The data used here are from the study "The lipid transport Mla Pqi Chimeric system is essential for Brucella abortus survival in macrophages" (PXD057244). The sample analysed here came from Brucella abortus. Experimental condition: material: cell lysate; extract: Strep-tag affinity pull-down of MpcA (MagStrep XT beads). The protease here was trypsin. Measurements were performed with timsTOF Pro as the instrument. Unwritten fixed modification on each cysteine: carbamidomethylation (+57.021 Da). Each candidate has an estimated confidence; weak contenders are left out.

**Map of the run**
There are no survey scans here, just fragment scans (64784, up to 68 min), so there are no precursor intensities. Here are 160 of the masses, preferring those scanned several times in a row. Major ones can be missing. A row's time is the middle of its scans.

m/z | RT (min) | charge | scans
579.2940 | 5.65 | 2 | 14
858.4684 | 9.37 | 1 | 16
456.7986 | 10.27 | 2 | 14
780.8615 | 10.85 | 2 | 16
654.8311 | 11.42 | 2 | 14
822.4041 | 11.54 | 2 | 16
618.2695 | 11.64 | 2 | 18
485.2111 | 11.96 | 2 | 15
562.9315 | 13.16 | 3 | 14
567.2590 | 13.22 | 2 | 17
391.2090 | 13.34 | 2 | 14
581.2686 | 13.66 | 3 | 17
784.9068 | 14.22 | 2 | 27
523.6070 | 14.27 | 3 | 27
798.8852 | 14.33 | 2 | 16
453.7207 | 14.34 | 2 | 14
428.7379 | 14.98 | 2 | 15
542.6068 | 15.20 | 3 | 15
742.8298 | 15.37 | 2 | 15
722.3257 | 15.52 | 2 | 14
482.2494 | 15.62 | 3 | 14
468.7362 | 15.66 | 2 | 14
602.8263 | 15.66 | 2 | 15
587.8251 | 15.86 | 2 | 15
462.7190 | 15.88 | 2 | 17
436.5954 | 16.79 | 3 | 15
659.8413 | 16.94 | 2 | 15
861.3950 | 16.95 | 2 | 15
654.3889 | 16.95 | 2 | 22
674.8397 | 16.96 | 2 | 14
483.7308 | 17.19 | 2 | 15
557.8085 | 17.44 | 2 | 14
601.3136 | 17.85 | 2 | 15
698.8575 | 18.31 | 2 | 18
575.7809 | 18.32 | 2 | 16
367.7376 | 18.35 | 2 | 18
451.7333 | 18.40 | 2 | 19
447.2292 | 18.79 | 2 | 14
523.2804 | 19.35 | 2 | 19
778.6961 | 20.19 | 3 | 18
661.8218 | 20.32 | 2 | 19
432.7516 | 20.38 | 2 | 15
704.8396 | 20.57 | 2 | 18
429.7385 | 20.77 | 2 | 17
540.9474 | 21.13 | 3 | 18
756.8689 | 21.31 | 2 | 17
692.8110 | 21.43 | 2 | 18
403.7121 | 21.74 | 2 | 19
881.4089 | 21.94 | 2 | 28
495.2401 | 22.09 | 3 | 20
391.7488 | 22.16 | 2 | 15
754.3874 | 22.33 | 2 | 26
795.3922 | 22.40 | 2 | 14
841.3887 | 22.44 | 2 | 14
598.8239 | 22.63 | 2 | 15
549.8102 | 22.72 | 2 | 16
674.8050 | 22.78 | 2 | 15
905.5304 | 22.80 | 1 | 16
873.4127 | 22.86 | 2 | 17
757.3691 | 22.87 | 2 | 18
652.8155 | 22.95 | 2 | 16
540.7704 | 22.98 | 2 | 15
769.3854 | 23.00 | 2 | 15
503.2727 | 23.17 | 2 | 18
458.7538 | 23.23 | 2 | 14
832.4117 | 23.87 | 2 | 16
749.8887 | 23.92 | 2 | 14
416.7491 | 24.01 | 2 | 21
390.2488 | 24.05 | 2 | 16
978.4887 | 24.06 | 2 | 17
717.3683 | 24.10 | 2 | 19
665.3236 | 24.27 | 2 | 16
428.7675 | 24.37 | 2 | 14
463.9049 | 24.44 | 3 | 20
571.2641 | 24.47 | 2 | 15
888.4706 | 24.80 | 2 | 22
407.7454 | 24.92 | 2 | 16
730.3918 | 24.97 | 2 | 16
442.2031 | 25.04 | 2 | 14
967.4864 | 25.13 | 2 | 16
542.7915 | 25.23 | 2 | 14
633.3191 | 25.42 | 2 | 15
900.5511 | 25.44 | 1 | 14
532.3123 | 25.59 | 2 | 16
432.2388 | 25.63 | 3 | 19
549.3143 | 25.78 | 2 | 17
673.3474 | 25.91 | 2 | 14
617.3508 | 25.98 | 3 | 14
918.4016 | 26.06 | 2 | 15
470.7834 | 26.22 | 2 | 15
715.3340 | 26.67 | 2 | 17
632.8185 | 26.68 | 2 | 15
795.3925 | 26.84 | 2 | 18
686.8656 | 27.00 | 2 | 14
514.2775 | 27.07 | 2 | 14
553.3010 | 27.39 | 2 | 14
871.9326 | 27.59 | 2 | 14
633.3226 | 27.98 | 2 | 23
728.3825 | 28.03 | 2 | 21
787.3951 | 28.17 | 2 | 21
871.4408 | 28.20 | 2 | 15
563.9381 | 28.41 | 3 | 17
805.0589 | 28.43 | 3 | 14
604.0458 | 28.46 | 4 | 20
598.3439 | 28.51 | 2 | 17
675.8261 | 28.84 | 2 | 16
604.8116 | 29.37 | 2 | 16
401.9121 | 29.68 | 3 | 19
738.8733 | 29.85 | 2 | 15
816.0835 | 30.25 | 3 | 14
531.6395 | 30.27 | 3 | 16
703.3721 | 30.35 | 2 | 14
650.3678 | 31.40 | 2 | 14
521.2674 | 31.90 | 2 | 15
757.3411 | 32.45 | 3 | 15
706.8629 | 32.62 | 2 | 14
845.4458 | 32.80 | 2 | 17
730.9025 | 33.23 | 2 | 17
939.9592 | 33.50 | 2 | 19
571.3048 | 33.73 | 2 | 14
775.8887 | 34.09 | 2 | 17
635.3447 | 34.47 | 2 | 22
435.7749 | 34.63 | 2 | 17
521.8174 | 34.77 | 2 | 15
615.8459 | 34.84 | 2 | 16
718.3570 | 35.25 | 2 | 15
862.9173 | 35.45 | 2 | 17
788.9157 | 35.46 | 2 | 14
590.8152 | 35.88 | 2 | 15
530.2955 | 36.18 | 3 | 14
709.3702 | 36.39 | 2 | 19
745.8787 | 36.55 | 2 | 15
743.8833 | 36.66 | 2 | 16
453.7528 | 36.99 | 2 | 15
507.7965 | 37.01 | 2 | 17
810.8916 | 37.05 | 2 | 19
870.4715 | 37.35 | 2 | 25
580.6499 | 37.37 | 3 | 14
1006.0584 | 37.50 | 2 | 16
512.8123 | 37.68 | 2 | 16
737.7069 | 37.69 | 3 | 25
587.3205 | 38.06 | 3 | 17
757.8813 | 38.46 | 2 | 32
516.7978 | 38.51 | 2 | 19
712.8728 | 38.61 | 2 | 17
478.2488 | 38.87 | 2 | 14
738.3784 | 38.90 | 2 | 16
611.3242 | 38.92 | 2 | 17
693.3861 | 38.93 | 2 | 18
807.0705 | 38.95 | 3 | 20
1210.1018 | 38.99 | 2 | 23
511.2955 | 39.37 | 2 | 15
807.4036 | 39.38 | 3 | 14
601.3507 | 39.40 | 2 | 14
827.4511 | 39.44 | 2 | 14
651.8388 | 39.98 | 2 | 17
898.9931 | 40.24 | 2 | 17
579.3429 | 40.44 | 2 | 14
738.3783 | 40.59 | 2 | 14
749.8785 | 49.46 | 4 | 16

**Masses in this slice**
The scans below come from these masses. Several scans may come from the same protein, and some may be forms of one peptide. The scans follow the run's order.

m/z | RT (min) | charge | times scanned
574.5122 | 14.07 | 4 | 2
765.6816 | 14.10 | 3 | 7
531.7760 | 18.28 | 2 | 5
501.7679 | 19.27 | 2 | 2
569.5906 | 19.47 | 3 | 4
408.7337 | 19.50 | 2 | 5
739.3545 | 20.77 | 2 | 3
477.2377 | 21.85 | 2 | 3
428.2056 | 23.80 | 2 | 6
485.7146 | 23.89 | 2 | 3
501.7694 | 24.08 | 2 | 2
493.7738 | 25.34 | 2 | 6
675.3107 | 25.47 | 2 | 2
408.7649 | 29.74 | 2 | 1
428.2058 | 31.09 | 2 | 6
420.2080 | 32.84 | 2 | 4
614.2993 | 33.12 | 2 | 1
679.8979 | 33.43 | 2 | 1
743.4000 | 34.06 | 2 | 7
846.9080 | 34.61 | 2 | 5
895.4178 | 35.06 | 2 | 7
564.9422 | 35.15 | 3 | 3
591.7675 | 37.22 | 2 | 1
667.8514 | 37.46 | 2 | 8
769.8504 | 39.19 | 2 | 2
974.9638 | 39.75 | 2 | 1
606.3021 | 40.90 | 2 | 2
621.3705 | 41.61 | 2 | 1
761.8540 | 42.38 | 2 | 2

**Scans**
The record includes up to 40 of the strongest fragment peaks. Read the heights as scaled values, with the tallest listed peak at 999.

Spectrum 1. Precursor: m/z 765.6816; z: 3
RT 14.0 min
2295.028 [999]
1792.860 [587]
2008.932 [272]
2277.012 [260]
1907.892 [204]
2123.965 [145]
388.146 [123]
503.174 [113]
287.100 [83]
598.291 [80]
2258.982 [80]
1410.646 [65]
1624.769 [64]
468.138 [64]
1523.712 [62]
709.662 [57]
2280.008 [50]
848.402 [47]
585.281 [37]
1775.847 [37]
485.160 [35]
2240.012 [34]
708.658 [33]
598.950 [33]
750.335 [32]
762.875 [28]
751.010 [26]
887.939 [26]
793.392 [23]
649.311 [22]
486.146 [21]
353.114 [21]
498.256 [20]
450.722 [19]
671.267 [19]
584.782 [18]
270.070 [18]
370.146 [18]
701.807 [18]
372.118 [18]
Assigned peaks: 1410.646 y12 | 1523.712 y13 | 1624.769 y14 | 848.402 y15^2+ | 1792.860 y16 | 1907.892 y17 | 2008.932 y18 | 2123.965 y19 | 708.658 y19^3+ | 287.100 b3 | 388.146 b4 | 503.174 b5 | 671.267 b7 | 701.807 b13^2+ | 1775.847 y16-NH3 | 887.939 y16-H2O^2+ | 270.070 b3-NH3 | 485.160 b5-H2O | 486.146 b5-NH3 | 2295.028 precursor | 498.256 internal PATLD
Rank 1: GNDTDPATLDQHHTSTVSENR
Confidence in the match: 90%

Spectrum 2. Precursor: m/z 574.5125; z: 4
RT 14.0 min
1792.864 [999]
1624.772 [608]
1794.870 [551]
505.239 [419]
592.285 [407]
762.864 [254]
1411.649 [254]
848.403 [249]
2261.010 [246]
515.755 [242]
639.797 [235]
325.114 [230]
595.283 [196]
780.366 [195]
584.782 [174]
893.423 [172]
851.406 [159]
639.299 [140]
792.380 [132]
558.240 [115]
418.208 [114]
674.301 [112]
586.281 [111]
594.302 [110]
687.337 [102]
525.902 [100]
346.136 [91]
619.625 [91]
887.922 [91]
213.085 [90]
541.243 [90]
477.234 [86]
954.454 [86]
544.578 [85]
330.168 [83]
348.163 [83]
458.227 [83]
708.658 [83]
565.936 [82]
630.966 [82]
Same neutral mass as scan 1, in a different charge state and at about the same time. Recurring here: that scan's y14, y15^2+, y16 and y19^3+.
Assigned peaks: 418.208 y3 | 505.239 y4 | 792.380 y7 | 893.423 y8 | 515.755 y9^2+ | 1624.772 y14 | 848.403 y15^2+ | 565.936 y15^3+ | 1792.864 y16 | 954.454 y17^2+ | 708.658 y19^3+ | 687.337 y6-H2O | 639.299 y11-H2O^2+ | 639.797 y11-NH3^2+ | 887.922 y16-H2O^2+ | 330.168 internal TLD | 458.227 internal TLDQ
Rank 1: GNDTDPATLDQHHTSTVSENR
Confidence in the match: 99%

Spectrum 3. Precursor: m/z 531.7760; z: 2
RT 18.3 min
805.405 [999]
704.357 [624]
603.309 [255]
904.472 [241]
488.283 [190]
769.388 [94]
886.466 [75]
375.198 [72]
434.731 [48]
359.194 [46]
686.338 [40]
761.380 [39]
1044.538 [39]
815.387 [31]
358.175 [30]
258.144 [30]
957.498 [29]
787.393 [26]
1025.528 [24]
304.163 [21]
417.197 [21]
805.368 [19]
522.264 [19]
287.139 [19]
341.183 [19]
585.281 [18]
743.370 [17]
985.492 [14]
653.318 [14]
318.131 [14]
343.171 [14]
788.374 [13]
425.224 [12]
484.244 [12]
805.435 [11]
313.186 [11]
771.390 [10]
Assigned peaks: 304.163 y2 | 375.198 y3 | 488.283 y4 | 603.309 y5 | 704.357 y6 | 805.405 y7 | 904.472 y8 | 258.144 b3 | 359.194 b4 | 287.139 y2-NH3 | 358.175 y3-NH3 | 787.393 y7-H2O | 788.374 y7-NH3 | 886.466 y8-H2O | 957.498 y9-H2O | 341.183 b4-H2O | 318.131 internal TTD | 417.197 internal VTTD
Rank 1: SAVTTDLAER
Confidence in the match: 99%

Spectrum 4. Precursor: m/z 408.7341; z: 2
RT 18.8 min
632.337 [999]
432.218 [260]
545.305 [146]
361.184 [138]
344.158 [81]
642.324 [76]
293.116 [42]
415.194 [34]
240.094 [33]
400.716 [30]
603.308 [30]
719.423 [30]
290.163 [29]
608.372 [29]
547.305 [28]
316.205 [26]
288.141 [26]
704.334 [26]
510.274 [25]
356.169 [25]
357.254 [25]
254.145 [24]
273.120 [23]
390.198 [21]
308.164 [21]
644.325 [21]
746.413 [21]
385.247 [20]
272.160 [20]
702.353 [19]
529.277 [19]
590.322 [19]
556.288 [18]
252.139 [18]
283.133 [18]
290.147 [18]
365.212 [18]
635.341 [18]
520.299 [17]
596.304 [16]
Assigned peaks: 290.147 y2 | 361.184 y3 | 432.218 y4 | 545.305 y5 | 632.337 y6 | 272.160 b3 | 385.247 b4 | 273.120 y2-NH3 | 344.158 y3-NH3 | 415.194 y4-NH3
Rank 1: AISLAADR
Confidence in the match: 99%

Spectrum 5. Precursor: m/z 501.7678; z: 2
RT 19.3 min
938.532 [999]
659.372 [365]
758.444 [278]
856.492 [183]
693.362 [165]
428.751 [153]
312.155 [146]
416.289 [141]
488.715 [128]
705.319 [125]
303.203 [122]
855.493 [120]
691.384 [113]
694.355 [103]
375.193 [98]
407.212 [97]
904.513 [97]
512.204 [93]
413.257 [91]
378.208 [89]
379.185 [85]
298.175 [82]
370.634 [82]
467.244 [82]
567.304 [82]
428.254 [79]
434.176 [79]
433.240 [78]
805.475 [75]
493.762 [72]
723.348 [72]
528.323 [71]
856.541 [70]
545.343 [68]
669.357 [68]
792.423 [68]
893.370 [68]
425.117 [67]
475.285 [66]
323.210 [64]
Assigned peaks: 303.203 y3 | 416.289 y4 | 659.372 y6 | 758.444 y7 | 855.493 y8 | 428.254 y8^2+ | 693.362 b7-CH4SO | 792.423 b8-CH4SO | 312.155 internal PVD
Rank 1: M[Oxidation]PVDQLGVK
Confidence in the match: 99%

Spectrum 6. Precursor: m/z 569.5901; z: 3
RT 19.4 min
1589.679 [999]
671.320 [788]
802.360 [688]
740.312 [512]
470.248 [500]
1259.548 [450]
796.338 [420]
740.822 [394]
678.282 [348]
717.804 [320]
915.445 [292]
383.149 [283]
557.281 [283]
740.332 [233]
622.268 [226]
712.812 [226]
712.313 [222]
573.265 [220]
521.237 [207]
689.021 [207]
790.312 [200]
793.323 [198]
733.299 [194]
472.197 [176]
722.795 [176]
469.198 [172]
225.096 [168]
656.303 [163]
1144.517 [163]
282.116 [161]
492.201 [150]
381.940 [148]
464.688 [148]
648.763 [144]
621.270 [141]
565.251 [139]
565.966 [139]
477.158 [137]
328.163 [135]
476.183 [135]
Assigned peaks: 470.248 y4 | 557.281 y5 | 671.320 y6 | 802.360 y7 | 915.445 y8 | 1144.517 y10 | 1259.548 y11 | 740.312 y13^2+ | 678.282 b6 | 621.270 y11-H2O^2+ | 1589.679 y14-H2O
Rank 1: VQGYDDNLMNSHGTR
Confidence in the match: 99%

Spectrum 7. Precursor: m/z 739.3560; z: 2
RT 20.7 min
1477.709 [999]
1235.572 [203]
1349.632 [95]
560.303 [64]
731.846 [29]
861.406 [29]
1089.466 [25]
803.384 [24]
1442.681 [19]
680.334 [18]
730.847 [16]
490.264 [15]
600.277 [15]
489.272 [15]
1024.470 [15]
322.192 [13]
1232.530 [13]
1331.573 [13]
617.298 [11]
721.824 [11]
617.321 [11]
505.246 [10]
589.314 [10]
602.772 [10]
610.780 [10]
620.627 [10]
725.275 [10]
Assigned peaks: 489.272 y4 | 560.303 y5 | 861.406 y7 | 1024.470 y8 | 1235.572 y10 | 617.298 b5 | 803.384 b6 | 1232.530 b10 | 322.192 b3-H2O | 600.277 b5-NH3 | 730.847 precursor-NH3^2+ | 1477.709 precursor
Rank 1: KNPNYWDAENVK
Confidence in the match: 99%

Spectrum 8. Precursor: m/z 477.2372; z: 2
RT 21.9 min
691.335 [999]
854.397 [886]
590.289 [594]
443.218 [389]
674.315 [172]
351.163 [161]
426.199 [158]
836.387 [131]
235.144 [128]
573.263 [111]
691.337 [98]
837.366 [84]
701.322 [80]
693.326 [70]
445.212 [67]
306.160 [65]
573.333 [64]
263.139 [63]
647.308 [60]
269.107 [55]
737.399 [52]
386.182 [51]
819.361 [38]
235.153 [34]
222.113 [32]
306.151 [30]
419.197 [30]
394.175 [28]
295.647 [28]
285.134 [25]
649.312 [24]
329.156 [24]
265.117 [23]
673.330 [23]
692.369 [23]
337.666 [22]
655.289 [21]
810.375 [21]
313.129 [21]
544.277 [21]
Assigned peaks: 306.160 y2 | 443.218 y3 | 590.289 y4 | 295.647 y4^2+ | 691.335 y5 | 854.397 y6 | 263.139 b2 | 573.263 y4-NH3 | 673.330 y5-H2O | 674.315 y5-NH3 | 836.387 y6-H2O | 837.366 y6-NH3 | 235.144 a2 | 265.117 internal YT | 269.107 internal HM | 285.134 internal FH | 386.182 internal TFH
Rank 1: VYTFHMR
Confidence in the match: 99%

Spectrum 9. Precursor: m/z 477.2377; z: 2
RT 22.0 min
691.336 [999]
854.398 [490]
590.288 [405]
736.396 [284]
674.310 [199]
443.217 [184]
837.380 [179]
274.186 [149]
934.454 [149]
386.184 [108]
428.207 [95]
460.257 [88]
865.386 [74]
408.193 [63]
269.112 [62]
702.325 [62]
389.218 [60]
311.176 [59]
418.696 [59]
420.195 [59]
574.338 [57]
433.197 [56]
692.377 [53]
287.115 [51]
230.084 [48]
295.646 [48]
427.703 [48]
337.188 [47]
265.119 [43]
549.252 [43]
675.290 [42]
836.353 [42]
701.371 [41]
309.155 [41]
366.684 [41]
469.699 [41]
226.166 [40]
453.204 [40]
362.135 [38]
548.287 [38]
Same precursor as scan 8 and at about the same time. The peaks in common include scan 8's y3, y4, y4^2+, y5 and y6.
Assigned peaks: 443.217 y3 | 590.288 y4 | 295.646 y4^2+ | 691.336 y5 | 854.398 y6 | 427.703 y6^2+ | 674.310 y5-NH3 | 418.696 y6-H2O^2+ | 265.119 internal YT | 386.184 internal TFH
Rank 1: VYTFHMR
Confidence in the match: 99%

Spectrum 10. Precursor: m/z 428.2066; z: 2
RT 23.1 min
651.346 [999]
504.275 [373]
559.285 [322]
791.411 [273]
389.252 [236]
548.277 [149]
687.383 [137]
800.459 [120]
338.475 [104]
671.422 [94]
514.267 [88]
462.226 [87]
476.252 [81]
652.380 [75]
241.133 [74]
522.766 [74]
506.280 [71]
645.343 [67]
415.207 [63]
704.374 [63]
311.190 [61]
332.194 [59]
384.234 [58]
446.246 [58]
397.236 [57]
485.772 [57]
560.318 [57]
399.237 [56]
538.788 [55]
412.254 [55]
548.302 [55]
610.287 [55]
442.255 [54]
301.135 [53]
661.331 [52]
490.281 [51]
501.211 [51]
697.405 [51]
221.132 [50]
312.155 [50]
Assigned peaks: 389.252 y3 | 504.275 y4 | 651.346 y5
Rank 1: GM[Oxidation]FDLTR
Confidence in the match: 90%

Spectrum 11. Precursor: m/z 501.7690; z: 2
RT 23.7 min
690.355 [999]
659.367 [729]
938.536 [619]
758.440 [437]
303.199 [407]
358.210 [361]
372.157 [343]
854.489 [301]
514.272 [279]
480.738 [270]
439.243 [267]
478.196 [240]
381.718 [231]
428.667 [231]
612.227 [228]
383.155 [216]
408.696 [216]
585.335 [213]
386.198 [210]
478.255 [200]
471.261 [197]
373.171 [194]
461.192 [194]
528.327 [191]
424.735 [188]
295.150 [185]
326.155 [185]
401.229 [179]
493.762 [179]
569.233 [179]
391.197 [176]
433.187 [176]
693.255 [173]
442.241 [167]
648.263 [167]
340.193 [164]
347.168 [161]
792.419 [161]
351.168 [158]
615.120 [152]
Same precursor as scan 5, but 4 min later. Recurring here: scan 5's y3, y6 and y7.
Assigned peaks: 303.199 y3 | 659.367 y6 | 758.440 y7 | 326.155 b3-H2O | 569.233 b5-H2O
Rank 1: M[Oxidation]PVDQLGVK
Confidence in the match: 90%

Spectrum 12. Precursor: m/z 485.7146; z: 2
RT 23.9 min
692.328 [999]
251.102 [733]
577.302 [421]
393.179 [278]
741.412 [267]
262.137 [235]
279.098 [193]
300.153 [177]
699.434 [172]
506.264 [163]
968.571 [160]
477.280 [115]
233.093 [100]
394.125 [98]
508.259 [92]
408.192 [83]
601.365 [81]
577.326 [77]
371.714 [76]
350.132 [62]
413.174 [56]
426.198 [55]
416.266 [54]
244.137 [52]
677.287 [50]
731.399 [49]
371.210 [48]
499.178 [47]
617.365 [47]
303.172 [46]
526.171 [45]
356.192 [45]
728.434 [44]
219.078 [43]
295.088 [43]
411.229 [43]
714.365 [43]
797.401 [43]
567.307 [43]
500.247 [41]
Assigned peaks: 262.137 y2 | 393.179 y3 | 506.264 y4 | 577.302 y5 | 692.328 y6 | 279.098 b2 | 394.125 b3 | 251.102 a2 | 300.153 internal DAL | 350.132 internal YDA
Rank 1: DYDALMDK
Confidence in the match: 99%

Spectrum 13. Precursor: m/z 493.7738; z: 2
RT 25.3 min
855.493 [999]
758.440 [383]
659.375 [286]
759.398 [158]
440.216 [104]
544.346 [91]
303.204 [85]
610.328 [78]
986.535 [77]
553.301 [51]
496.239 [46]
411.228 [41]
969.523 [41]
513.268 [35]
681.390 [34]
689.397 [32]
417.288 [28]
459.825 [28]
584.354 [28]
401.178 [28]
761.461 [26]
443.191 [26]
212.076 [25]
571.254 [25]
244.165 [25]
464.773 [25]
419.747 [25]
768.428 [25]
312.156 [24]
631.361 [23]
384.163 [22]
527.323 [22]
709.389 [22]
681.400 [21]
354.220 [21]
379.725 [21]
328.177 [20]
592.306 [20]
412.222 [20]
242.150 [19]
Compared with scan 5, the neutral mass is about 15.99 Da lighter. The peaks in common include scan 5's y3, y6, y7 and y8.
Assigned peaks: 303.204 y3 | 544.346 y5 | 659.375 y6 | 758.440 y7 | 379.725 y7^2+ | 855.493 y8 | 443.191 b4 | 571.254 b5 | 527.323 y5-NH3 | 986.535 precursor | 242.150 internal QL | 312.156 internal PVD | 440.216 internal PVDQ | 553.301 internal PVDQL
Rank 1: MPVDQLGVK
Confidence in the match: 99%

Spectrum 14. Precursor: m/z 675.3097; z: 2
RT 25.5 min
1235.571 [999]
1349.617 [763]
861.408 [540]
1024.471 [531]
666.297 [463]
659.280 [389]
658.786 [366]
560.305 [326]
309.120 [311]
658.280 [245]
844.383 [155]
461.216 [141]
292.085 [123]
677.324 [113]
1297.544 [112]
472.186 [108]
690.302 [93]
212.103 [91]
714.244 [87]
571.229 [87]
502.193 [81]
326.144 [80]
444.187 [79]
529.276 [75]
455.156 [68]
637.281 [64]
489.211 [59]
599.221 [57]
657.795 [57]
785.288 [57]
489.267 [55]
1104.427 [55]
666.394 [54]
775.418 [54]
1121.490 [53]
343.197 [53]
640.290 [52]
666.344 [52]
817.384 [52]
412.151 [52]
Against scan 7, the neutral mass is about 128.09 Da lighter. Shared peaks include that scan's y4, y5, y7, y8 and y10. Shifted by that mass: scan 7's b5 to 489.211 (b4 here), b10 to 1104.427 (b9 here).
Assigned peaks: 489.267 y4 | 560.305 y5 | 861.408 y7 | 1024.471 y8 | 1235.571 y10 | 212.103 b2 | 326.144 b3 | 489.211 b4 | 1104.427 b9 | 343.197 y3-NH3 | 844.383 y7-NH3 | 1121.490 y9-NH3 | 309.120 b3-NH3 | 472.186 b4-NH3 | 461.216 a4 | 666.297 precursor-H2O^2+ | 1349.617 precursor | 502.193 internal WDAE
Rank 1: NPNYWDAENVK
Confidence in the match: 99%

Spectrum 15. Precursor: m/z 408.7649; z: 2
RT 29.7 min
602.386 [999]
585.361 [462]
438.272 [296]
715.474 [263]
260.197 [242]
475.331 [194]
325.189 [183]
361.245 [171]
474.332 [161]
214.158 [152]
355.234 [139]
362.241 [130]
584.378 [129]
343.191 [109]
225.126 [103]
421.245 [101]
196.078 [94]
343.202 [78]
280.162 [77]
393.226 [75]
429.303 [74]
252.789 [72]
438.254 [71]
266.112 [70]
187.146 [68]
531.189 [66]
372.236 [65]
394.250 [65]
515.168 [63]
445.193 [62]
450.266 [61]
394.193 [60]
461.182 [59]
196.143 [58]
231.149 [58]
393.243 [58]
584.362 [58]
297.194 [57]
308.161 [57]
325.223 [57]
Assigned peaks: 260.197 y2 | 361.245 y3 | 474.332 y4 | 602.386 y5 | 715.474 y6 | 343.202 b3 | 584.378 y5-H2O | 585.361 y5-NH3 | 325.189 b3-H2O | 438.272 b4-H2O | 187.146 a2 | 355.234 internal LQI
Rank 1: TLQITLK
Confidence in the match: 99%

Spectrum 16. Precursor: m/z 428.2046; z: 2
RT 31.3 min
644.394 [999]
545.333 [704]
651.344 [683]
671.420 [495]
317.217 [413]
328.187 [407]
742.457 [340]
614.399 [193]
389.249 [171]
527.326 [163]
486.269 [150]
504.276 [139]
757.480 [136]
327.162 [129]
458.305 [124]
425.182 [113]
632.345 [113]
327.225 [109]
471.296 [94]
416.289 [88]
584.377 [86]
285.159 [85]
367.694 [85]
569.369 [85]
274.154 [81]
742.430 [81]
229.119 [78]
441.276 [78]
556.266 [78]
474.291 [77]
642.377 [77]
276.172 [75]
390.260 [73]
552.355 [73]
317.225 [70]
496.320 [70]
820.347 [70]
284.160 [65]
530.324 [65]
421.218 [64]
The same precursor as scan 10, but 8 min later. Shared peaks include that scan's y3, y4 and y5.
Assigned peaks: 276.172 y2 | 389.249 y3 | 504.276 y4 | 651.344 y5 | 486.269 y4-H2O
Rank 1: GM[Oxidation]FDLTR
Confidence in the match: 99%
Probable second peptide in the scan: LAGGVAVIR, charge 2, m/z 428.27; its peaks: 458.305 y4 | 614.399 y6 | 671.420 y7 | 742.457 y8

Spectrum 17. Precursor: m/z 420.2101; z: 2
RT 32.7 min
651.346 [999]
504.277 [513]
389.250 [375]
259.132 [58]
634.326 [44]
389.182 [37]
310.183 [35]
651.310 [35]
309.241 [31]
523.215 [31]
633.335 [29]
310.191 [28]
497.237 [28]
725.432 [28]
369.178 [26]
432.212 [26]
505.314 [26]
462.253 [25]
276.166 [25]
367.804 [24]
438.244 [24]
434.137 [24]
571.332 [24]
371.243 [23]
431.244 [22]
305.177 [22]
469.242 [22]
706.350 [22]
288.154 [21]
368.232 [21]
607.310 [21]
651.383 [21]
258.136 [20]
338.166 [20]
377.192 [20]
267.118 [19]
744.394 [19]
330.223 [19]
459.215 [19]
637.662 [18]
Compared with scan 16, this peptide measures about 15.99 Da lighter. Recurring here: scan 16's y2, y3, y4 and y5.
Assigned peaks: 276.166 y2 | 389.250 y3 | 504.277 y4 | 651.346 y5 | 371.243 y3-H2O | 633.335 y5-H2O | 634.326 y5-NH3
Rank 1: GMFDLTR
Confidence in the match: 99%

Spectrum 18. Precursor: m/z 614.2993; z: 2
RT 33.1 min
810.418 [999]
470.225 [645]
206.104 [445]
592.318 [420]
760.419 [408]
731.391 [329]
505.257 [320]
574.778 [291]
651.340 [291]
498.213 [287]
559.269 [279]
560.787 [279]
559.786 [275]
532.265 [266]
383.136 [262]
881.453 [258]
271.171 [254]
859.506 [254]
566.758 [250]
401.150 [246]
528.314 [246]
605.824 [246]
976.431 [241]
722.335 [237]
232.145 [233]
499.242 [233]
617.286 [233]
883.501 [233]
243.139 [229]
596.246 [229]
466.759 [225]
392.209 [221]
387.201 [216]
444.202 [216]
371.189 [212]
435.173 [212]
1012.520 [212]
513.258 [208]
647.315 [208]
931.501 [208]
Assigned peaks: 592.318 y5 | 810.418 y7 | 881.453 y8 | 528.314 y5-CH4SO | 401.150 b4-NH3
Rank 1: NTMAAFANM[Oxidation]LK
Confidence in the match: 90%

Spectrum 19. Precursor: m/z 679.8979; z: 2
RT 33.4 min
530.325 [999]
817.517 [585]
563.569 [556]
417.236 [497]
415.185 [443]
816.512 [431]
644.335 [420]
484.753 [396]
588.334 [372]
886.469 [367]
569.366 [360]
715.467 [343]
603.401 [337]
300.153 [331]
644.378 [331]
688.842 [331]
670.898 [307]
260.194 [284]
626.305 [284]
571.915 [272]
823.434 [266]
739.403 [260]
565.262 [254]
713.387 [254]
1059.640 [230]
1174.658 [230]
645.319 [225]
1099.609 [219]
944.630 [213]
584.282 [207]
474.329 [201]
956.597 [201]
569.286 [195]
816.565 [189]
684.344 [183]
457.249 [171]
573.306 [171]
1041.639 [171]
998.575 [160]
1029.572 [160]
Relative to scan 15, this peptide measures about 542.27 Da heavier. Shared peaks include that scan's y2, y4 and y6.
Assigned peaks: 260.194 y2 | 474.329 y4 | 715.467 y6 | 816.512 y7 | 944.630 y8 | 1059.640 y9 | 530.325 y9^2+ | 1174.658 y10 | 644.378 y11^2+ | 300.153 b3 | 415.185 b4 | 644.335 b6 | 1099.609 b10 | 1041.639 y9-H2O | 626.305 b6-H2O | 739.403 b7-H2O | 670.898 precursor-H2O^2+
Rank 1: ALDDKTLQITLK
Confidence in the match: 99%

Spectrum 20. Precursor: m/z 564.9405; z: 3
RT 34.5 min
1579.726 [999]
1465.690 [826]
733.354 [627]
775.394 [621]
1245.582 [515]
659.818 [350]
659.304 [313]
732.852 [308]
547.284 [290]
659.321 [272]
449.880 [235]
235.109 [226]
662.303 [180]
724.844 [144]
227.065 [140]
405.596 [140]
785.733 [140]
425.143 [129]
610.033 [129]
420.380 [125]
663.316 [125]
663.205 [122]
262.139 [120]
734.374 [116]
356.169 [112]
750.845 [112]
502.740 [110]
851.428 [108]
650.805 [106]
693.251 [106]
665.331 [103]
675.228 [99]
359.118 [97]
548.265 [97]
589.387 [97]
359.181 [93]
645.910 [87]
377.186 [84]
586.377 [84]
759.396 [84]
Assigned peaks: 262.139 y2 | 547.284 y4 | 662.303 y5 | 775.394 y6 | 659.321 y11^2+ | 732.852 y12^2+ | 1579.726 y13 | 650.805 y11-NH3^2+ | 359.118 internal NED | 659.818 y11^2+ iso1
Rank 1: LDFANEDILDREDK
Confidence in the match: 99%

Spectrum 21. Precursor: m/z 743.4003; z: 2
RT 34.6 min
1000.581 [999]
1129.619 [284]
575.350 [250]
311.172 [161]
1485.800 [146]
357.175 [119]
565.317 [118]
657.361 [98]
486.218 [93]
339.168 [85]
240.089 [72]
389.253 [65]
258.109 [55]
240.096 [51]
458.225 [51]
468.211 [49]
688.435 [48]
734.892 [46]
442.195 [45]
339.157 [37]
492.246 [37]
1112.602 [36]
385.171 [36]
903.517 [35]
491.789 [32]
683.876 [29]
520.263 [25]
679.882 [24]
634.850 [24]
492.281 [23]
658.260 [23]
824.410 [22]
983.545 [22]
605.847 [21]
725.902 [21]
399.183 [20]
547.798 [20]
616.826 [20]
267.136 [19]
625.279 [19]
Assigned peaks: 389.253 y3 | 575.350 y5 | 688.435 y6 | 903.517 y8 | 1000.581 y9 | 1129.619 y10 | 565.317 y10^2+ | 258.109 b3 | 357.175 b4 | 486.218 b5 | 983.545 y9-NH3 | 491.789 y9-H2O^2+ | 492.281 y9-NH3^2+ | 1112.602 y10-NH3 | 605.847 y11-H2O^2+ | 634.850 y12-NH3^2+ | 240.096 b3-H2O | 339.168 b4-H2O | 468.211 b5-H2O | 458.225 a5 | 734.892 precursor-NH3^2+ | 442.195 internal EPNT
Rank 1: EAGVEPNTLSVTLR
Confidence in the match: 99%

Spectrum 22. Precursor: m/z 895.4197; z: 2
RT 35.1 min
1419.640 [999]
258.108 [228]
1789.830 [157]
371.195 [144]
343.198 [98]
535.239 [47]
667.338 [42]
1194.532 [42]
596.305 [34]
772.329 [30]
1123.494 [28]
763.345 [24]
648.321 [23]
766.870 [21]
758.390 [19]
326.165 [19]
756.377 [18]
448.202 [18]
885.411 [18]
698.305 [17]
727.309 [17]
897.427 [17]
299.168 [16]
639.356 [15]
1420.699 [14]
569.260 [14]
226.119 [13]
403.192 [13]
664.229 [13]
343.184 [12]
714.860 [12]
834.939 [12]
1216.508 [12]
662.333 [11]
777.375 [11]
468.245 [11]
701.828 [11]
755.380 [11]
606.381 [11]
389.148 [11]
Assigned peaks: 448.202 y4 | 535.239 y5 | 648.321 y6 | 763.345 y7 | 1123.494 y10 | 1194.532 y11 | 1419.640 y14 | 766.870 y15^2+ | 258.108 b3 | 371.195 b4 | 468.245 b5 | 596.305 b7 | 667.338 b8 | 343.198 a4 | 1789.830 precursor | 226.119 internal PGA | 389.148 internal SWD
Rank 1: GEAIPGAASSWDISEDGK
Confidence in the match: 99%

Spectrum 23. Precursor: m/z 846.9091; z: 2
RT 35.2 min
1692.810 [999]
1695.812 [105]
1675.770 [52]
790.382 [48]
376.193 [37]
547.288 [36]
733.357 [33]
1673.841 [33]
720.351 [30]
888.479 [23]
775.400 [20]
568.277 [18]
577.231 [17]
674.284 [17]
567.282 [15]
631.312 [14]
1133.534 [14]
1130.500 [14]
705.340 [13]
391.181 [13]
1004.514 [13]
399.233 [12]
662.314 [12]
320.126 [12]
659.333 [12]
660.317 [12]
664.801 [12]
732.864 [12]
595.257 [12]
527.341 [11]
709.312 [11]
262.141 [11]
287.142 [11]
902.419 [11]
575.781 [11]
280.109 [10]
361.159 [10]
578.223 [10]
The same neutral mass as scan 20, in a different charge state. Shared peaks include scan 20's y2, y4, y5, y6, y11^2+ and y12^2+.
Assigned peaks: 262.141 y2 | 391.181 y3 | 547.288 y4 | 662.314 y5 | 775.400 y6 | 888.479 y7 | 659.333 y11^2+ | 732.864 y12^2+ | 790.382 y13^2+ | 376.193 b3 | 1692.810 precursor
Rank 1: LDFANEDILDREDK
Confidence in the match: 90%

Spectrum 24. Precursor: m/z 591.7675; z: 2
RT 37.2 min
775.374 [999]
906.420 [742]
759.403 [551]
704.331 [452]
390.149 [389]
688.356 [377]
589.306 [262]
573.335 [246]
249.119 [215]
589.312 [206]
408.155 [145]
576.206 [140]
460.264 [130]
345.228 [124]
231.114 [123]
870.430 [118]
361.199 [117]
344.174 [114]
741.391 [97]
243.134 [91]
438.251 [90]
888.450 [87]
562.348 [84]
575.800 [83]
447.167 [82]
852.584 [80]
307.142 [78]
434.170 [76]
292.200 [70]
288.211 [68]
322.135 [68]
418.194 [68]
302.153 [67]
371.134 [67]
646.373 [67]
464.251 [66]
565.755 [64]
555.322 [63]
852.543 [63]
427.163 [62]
Assigned peaks: 361.199 y2 | 460.264 y3 | 589.312 y4 | 704.331 y5 | 775.374 y6 | 906.420 y7 | 408.155 b3 | 344.174 y2-NH3 | 390.149 b3-H2O | 576.206 b5-H2O | 249.119 a2
Rank 1: EFMADEVWR
Confidence in the match: 99%

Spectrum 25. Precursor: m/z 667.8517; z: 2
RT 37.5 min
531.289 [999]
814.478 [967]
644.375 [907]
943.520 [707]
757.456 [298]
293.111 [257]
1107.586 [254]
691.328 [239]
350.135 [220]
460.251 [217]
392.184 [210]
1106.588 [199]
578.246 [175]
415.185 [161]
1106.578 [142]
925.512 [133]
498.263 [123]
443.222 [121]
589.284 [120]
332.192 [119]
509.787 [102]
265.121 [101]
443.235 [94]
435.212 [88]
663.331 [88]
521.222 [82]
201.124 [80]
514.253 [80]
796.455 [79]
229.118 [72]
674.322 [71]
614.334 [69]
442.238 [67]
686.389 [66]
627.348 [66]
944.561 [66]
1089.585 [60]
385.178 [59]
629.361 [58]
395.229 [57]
Assigned peaks: 332.192 y3 | 460.251 y4 | 531.289 y5 | 644.375 y6 | 757.456 y7 | 814.478 y8 | 943.520 y9 | 1106.588 y10 | 229.118 b2 | 392.184 b3 | 521.222 b4 | 578.246 b5 | 691.328 b6 | 442.238 y4-H2O | 443.222 y4-NH3 | 627.348 y6-NH3 | 925.512 y9-H2O | 201.124 a2 | 663.331 a6 | 265.121 internal YE-CO | 293.111 internal YE | 350.135 internal YEG | 1107.586 y10 iso1
Rank 1: DLYEGLLAQNAK
Confidence in the match: 99%

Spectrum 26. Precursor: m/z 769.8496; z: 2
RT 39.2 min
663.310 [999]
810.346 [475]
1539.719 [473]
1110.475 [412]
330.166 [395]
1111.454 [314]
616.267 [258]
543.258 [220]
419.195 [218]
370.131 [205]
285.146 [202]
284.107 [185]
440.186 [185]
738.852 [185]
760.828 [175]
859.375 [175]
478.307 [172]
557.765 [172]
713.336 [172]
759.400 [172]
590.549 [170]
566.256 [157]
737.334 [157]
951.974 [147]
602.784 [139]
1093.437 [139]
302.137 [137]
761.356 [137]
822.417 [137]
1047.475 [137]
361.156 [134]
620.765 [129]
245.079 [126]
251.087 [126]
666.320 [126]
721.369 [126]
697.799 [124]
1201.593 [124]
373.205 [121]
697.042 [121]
Assigned peaks: 566.256 y4 | 663.310 y5 | 810.346 y6 | 1110.475 y8 | 330.166 b3 | 1093.437 y8-NH3
Rank 1: IDTVNWM[Oxidation]PFEDR
Confidence in the match: 99%

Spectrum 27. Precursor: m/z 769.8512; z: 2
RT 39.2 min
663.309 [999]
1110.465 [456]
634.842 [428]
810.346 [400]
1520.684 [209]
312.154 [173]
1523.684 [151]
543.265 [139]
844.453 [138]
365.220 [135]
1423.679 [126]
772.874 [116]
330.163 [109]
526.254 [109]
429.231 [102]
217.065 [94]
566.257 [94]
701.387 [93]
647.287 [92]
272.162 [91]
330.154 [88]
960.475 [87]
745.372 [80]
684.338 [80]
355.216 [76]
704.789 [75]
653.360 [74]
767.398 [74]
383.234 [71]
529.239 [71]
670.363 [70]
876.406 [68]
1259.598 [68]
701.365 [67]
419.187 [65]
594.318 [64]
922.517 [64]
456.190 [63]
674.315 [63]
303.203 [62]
The same precursor as scan 26 and at about the same time. The peaks in common include that scan's b3, y4, y5, y6 and y8.
Assigned peaks: 419.187 y3 | 566.257 y4 | 663.309 y5 | 810.346 y6 | 1110.465 y8 | 330.163 b3 | 429.231 b4 | 876.406 b7 | 647.287 y10-NH3^2+ | 704.789 y11-NH3^2+ | 312.154 b3-H2O | 526.254 b5-NH3
Rank 1: IDTVNWM[Oxidation]PFEDR
Confidence in the match: 99%

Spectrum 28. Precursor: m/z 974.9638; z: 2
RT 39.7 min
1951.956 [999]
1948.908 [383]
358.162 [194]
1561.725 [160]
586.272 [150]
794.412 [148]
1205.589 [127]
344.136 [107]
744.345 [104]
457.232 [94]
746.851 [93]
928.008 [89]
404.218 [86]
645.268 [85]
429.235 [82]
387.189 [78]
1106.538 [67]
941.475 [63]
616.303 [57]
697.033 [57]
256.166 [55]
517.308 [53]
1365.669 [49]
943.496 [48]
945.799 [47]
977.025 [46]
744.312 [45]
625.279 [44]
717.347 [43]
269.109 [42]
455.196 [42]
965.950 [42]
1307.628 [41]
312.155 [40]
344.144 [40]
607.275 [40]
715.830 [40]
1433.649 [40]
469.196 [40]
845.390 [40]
Assigned peaks: 404.218 y3 | 517.308 y4 | 794.412 y6 | 941.475 y7 | 1205.589 y9 | 746.851 y12^2+ | 358.162 b3 | 457.232 b4 | 586.272 b5 | 744.345 b7 | 845.390 b8 | 387.189 y3-NH3 | 625.279 b6-H2O | 429.235 a4 | 965.950 precursor-H2O^2+ | 344.144 internal DEV
Rank 1: LDEVEGTTYFNYLQEK
Confidence in the match: 99%

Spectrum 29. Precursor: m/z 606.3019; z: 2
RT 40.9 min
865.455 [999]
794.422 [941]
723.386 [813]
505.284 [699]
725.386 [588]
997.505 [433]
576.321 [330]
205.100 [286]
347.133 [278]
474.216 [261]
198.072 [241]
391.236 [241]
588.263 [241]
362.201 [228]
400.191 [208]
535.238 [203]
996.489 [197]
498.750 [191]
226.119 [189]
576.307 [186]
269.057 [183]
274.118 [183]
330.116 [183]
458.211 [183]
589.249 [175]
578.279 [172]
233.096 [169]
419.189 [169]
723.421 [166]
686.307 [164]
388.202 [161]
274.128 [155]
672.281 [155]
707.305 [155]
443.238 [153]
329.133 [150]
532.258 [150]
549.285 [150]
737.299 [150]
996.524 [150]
Against scan 18, the neutral mass is about 15.99 Da lighter. Moved by the same mass: scan 18's y5 to 576.321, y7 to 794.422, y8 to 865.455.
Assigned peaks: 391.236 y3 | 505.284 y4 | 576.321 y5 | 723.386 y6 | 362.201 y6^2+ | 794.422 y7 | 865.455 y8 | 996.489 y9 | 498.750 y9^2+ | 549.285 y10^2+ | 347.133 b3 | 707.305 b7 | 329.133 b3-H2O | 330.116 b3-NH3 | 205.100 internal TM-CO | 233.096 internal TM
Rank 1: NTMAAFANMLK
Confidence in the match: 99%

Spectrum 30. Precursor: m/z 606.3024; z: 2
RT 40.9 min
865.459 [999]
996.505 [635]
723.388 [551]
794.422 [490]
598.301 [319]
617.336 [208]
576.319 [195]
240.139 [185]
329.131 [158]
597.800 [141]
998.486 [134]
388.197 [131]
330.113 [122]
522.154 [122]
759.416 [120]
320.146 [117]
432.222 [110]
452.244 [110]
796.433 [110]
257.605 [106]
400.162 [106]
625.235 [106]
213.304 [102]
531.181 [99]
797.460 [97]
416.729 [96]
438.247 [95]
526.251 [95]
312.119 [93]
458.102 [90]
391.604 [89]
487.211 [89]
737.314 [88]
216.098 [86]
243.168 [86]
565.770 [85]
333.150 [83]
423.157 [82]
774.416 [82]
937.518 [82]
The same precursor as scan 29 and at about the same time. Recurring here: that scan's y5, y6, y7, y8 and y9.
Assigned peaks: 576.319 y5 | 723.388 y6 | 794.422 y7 | 865.459 y8 | 996.505 y9 | 216.098 b2 | 243.168 y2-NH3 | 329.131 b3-H2O | 330.113 b3-NH3 | 400.162 b4-H2O
Rank 1: NTMAAFANMLK
Confidence in the match: 99%

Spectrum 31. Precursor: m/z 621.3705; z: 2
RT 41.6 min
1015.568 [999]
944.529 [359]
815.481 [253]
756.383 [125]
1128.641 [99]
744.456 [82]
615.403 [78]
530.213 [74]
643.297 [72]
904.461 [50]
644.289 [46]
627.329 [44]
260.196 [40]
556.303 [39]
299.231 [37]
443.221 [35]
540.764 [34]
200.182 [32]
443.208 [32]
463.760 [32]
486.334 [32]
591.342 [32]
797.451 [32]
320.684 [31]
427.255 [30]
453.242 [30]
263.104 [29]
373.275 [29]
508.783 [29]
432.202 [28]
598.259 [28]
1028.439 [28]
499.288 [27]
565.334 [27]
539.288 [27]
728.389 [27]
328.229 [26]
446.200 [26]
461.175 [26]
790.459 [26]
Assigned peaks: 260.196 y2 | 373.275 y3 | 615.403 y5 | 744.456 y6 | 815.481 y7 | 944.529 y8 | 1015.568 y9 | 1128.641 y10 | 427.255 b4 | 627.329 b6 | 756.383 b7 | 463.760 y8-H2O^2+ | 499.288 y9-H2O^2+
Rank 1: ILAEAEEILLK
Confidence in the match: 99%

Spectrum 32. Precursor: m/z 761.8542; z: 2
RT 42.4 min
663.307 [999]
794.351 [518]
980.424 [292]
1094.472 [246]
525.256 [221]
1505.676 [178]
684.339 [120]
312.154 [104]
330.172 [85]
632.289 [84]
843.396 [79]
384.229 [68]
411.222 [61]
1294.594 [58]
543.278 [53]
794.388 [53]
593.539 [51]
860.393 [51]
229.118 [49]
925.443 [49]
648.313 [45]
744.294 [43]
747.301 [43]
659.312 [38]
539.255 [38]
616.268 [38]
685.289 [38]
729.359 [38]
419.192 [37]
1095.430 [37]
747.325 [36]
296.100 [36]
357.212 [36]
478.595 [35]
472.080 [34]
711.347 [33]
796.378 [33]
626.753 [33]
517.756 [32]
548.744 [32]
Relative to scan 26, this peptide measures about 15.99 Da lighter. The peaks in common include that scan's b3 and y5. Moved by the same mass: that scan's y6 to 794.351, y8 to 1094.472.
Assigned peaks: 419.192 y3 | 663.307 y5 | 794.351 y6 | 980.424 y7 | 1094.472 y8 | 1294.594 y10 | 229.118 b2 | 330.172 b3 | 543.278 b5 | 729.359 b6 | 860.393 b7 | 312.154 b3-H2O | 411.222 b4-H2O | 711.347 b6-H2O
Rank 1: IDTVNWMPFEDR
Confidence in the match: 99%

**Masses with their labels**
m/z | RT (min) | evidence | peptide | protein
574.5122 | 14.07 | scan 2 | GNDTDPATLDQHHTSTVSENR | Oligopeptide ABC transporter, periplasmic oligopeptide-binding protein (Q577U2)
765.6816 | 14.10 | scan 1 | GNDTDPATLDQHHTSTVSENR | Oligopeptide ABC transporter, periplasmic oligopeptide-binding protein (Q577U2)
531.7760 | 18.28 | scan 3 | SAVTTDLAER | Oligopeptide ABC transporter, periplasmic oligopeptide-binding protein (Q577U2)
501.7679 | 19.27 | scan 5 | M[Oxidation]PVDQLGVK | Oligopeptide ABC transporter, periplasmic oligopeptide-binding protein (Q577U2)
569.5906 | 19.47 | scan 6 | VQGYDDNLMNSHGTR | Oligopeptide ABC transporter, periplasmic oligopeptide-binding protein (Q577U2)
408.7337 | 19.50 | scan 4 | AISLAADR | Oligopeptide ABC transporter, periplasmic oligopeptide-binding protein (Q577U2)
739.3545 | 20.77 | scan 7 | KNPNYWDAENVK | Oligopeptide ABC transporter, periplasmic oligopeptide-binding protein (Q577U2)
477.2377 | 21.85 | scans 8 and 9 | VYTFHMR | Oligopeptide ABC transporter, periplasmic oligopeptide-binding protein (Q577U2)
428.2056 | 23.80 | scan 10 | GM[Oxidation]FDLTR | Oligopeptide ABC transporter, periplasmic oligopeptide-binding protein (Q577U2)
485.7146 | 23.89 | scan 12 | DYDALMDK | Oligopeptide ABC transporter, periplasmic oligopeptide-binding protein (Q577U2)
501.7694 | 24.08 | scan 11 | M[Oxidation]PVDQLGVK | Oligopeptide ABC transporter, periplasmic oligopeptide-binding protein (Q577U2)
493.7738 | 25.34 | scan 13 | MPVDQLGVK | Oligopeptide ABC transporter, periplasmic oligopeptide-binding protein (Q577U2)
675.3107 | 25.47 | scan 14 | NPNYWDAENVK | Oligopeptide ABC transporter, periplasmic oligopeptide-binding protein (Q577U2)
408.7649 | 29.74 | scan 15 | TLQITLK | Oligopeptide ABC transporter, periplasmic oligopeptide-binding protein (Q577U2)
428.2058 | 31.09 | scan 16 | GM[Oxidation]FDLTR | Oligopeptide ABC transporter, periplasmic oligopeptide-binding protein (Q577U2)
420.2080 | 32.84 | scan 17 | GMFDLTR | Oligopeptide ABC transporter, periplasmic oligopeptide-binding protein (Q577U2)
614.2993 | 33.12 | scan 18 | NTMAAFANM[Oxidation]LK | Oligopeptide ABC transporter, periplasmic oligopeptide-binding protein (Q577U2)
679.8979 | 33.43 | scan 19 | ALDDKTLQITLK | Oligopeptide ABC transporter, periplasmic oligopeptide-binding protein (Q577U2)
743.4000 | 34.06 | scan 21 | EAGVEPNTLSVTLR | Oligopeptide ABC transporter, periplasmic oligopeptide-binding protein (Q577U2)
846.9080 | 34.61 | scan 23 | LDFANEDILDREDK | Oligopeptide ABC transporter, periplasmic oligopeptide-binding protein (Q577U2)
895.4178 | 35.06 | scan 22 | GEAIPGAASSWDISEDGK | Oligopeptide ABC transporter, periplasmic oligopeptide-binding protein (Q577U2)
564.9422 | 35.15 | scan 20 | LDFANEDILDREDK | Oligopeptide ABC transporter, periplasmic oligopeptide-binding protein (Q577U2)
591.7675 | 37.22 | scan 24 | EFMADEVWR | Oligopeptide ABC transporter, periplasmic oligopeptide-binding protein (Q577U2)
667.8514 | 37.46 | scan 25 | DLYEGLLAQNAK | Oligopeptide ABC transporter, periplasmic oligopeptide-binding protein (Q577U2)
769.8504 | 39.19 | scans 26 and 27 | IDTVNWM[Oxidation]PFEDR | Oligopeptide ABC transporter, periplasmic oligopeptide-binding protein (Q577U2)
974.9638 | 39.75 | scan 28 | LDEVEGTTYFNYLQEK | Oligopeptide ABC transporter, periplasmic oligopeptide-binding protein (Q577U2)
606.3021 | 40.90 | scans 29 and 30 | NTMAAFANMLK | Oligopeptide ABC transporter, periplasmic oligopeptide-binding protein (Q577U2)
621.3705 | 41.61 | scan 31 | ILAEAEEILLK | Oligopeptide ABC transporter, periplasmic oligopeptide-binding protein (Q577U2)
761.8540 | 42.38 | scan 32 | IDTVNWMPFEDR | Oligopeptide ABC transporter, periplasmic oligopeptide-binding protein (Q577U2)

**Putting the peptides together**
- Scans 1, 2, 3, 4, 5, 6, 7, 8, 9, 10, 11, 12, 13, 14, 15, 16, 17, 18, 19, 20, 21, 22, 23, 24, 25, 26, 27, 28, 29, 30, 31 and 32: 21 peptides of Oligopeptide ABC transporter, periplasmic oligopeptide-binding protein (BruAb2_0685, Q577U2). These scans cover residues 28-48, 52-88, 138-158, 215-238, 301-317, 341-354, 361-374, 383-393, 401-423, 455-472, 475-485 and 505-519 of its 525 residues.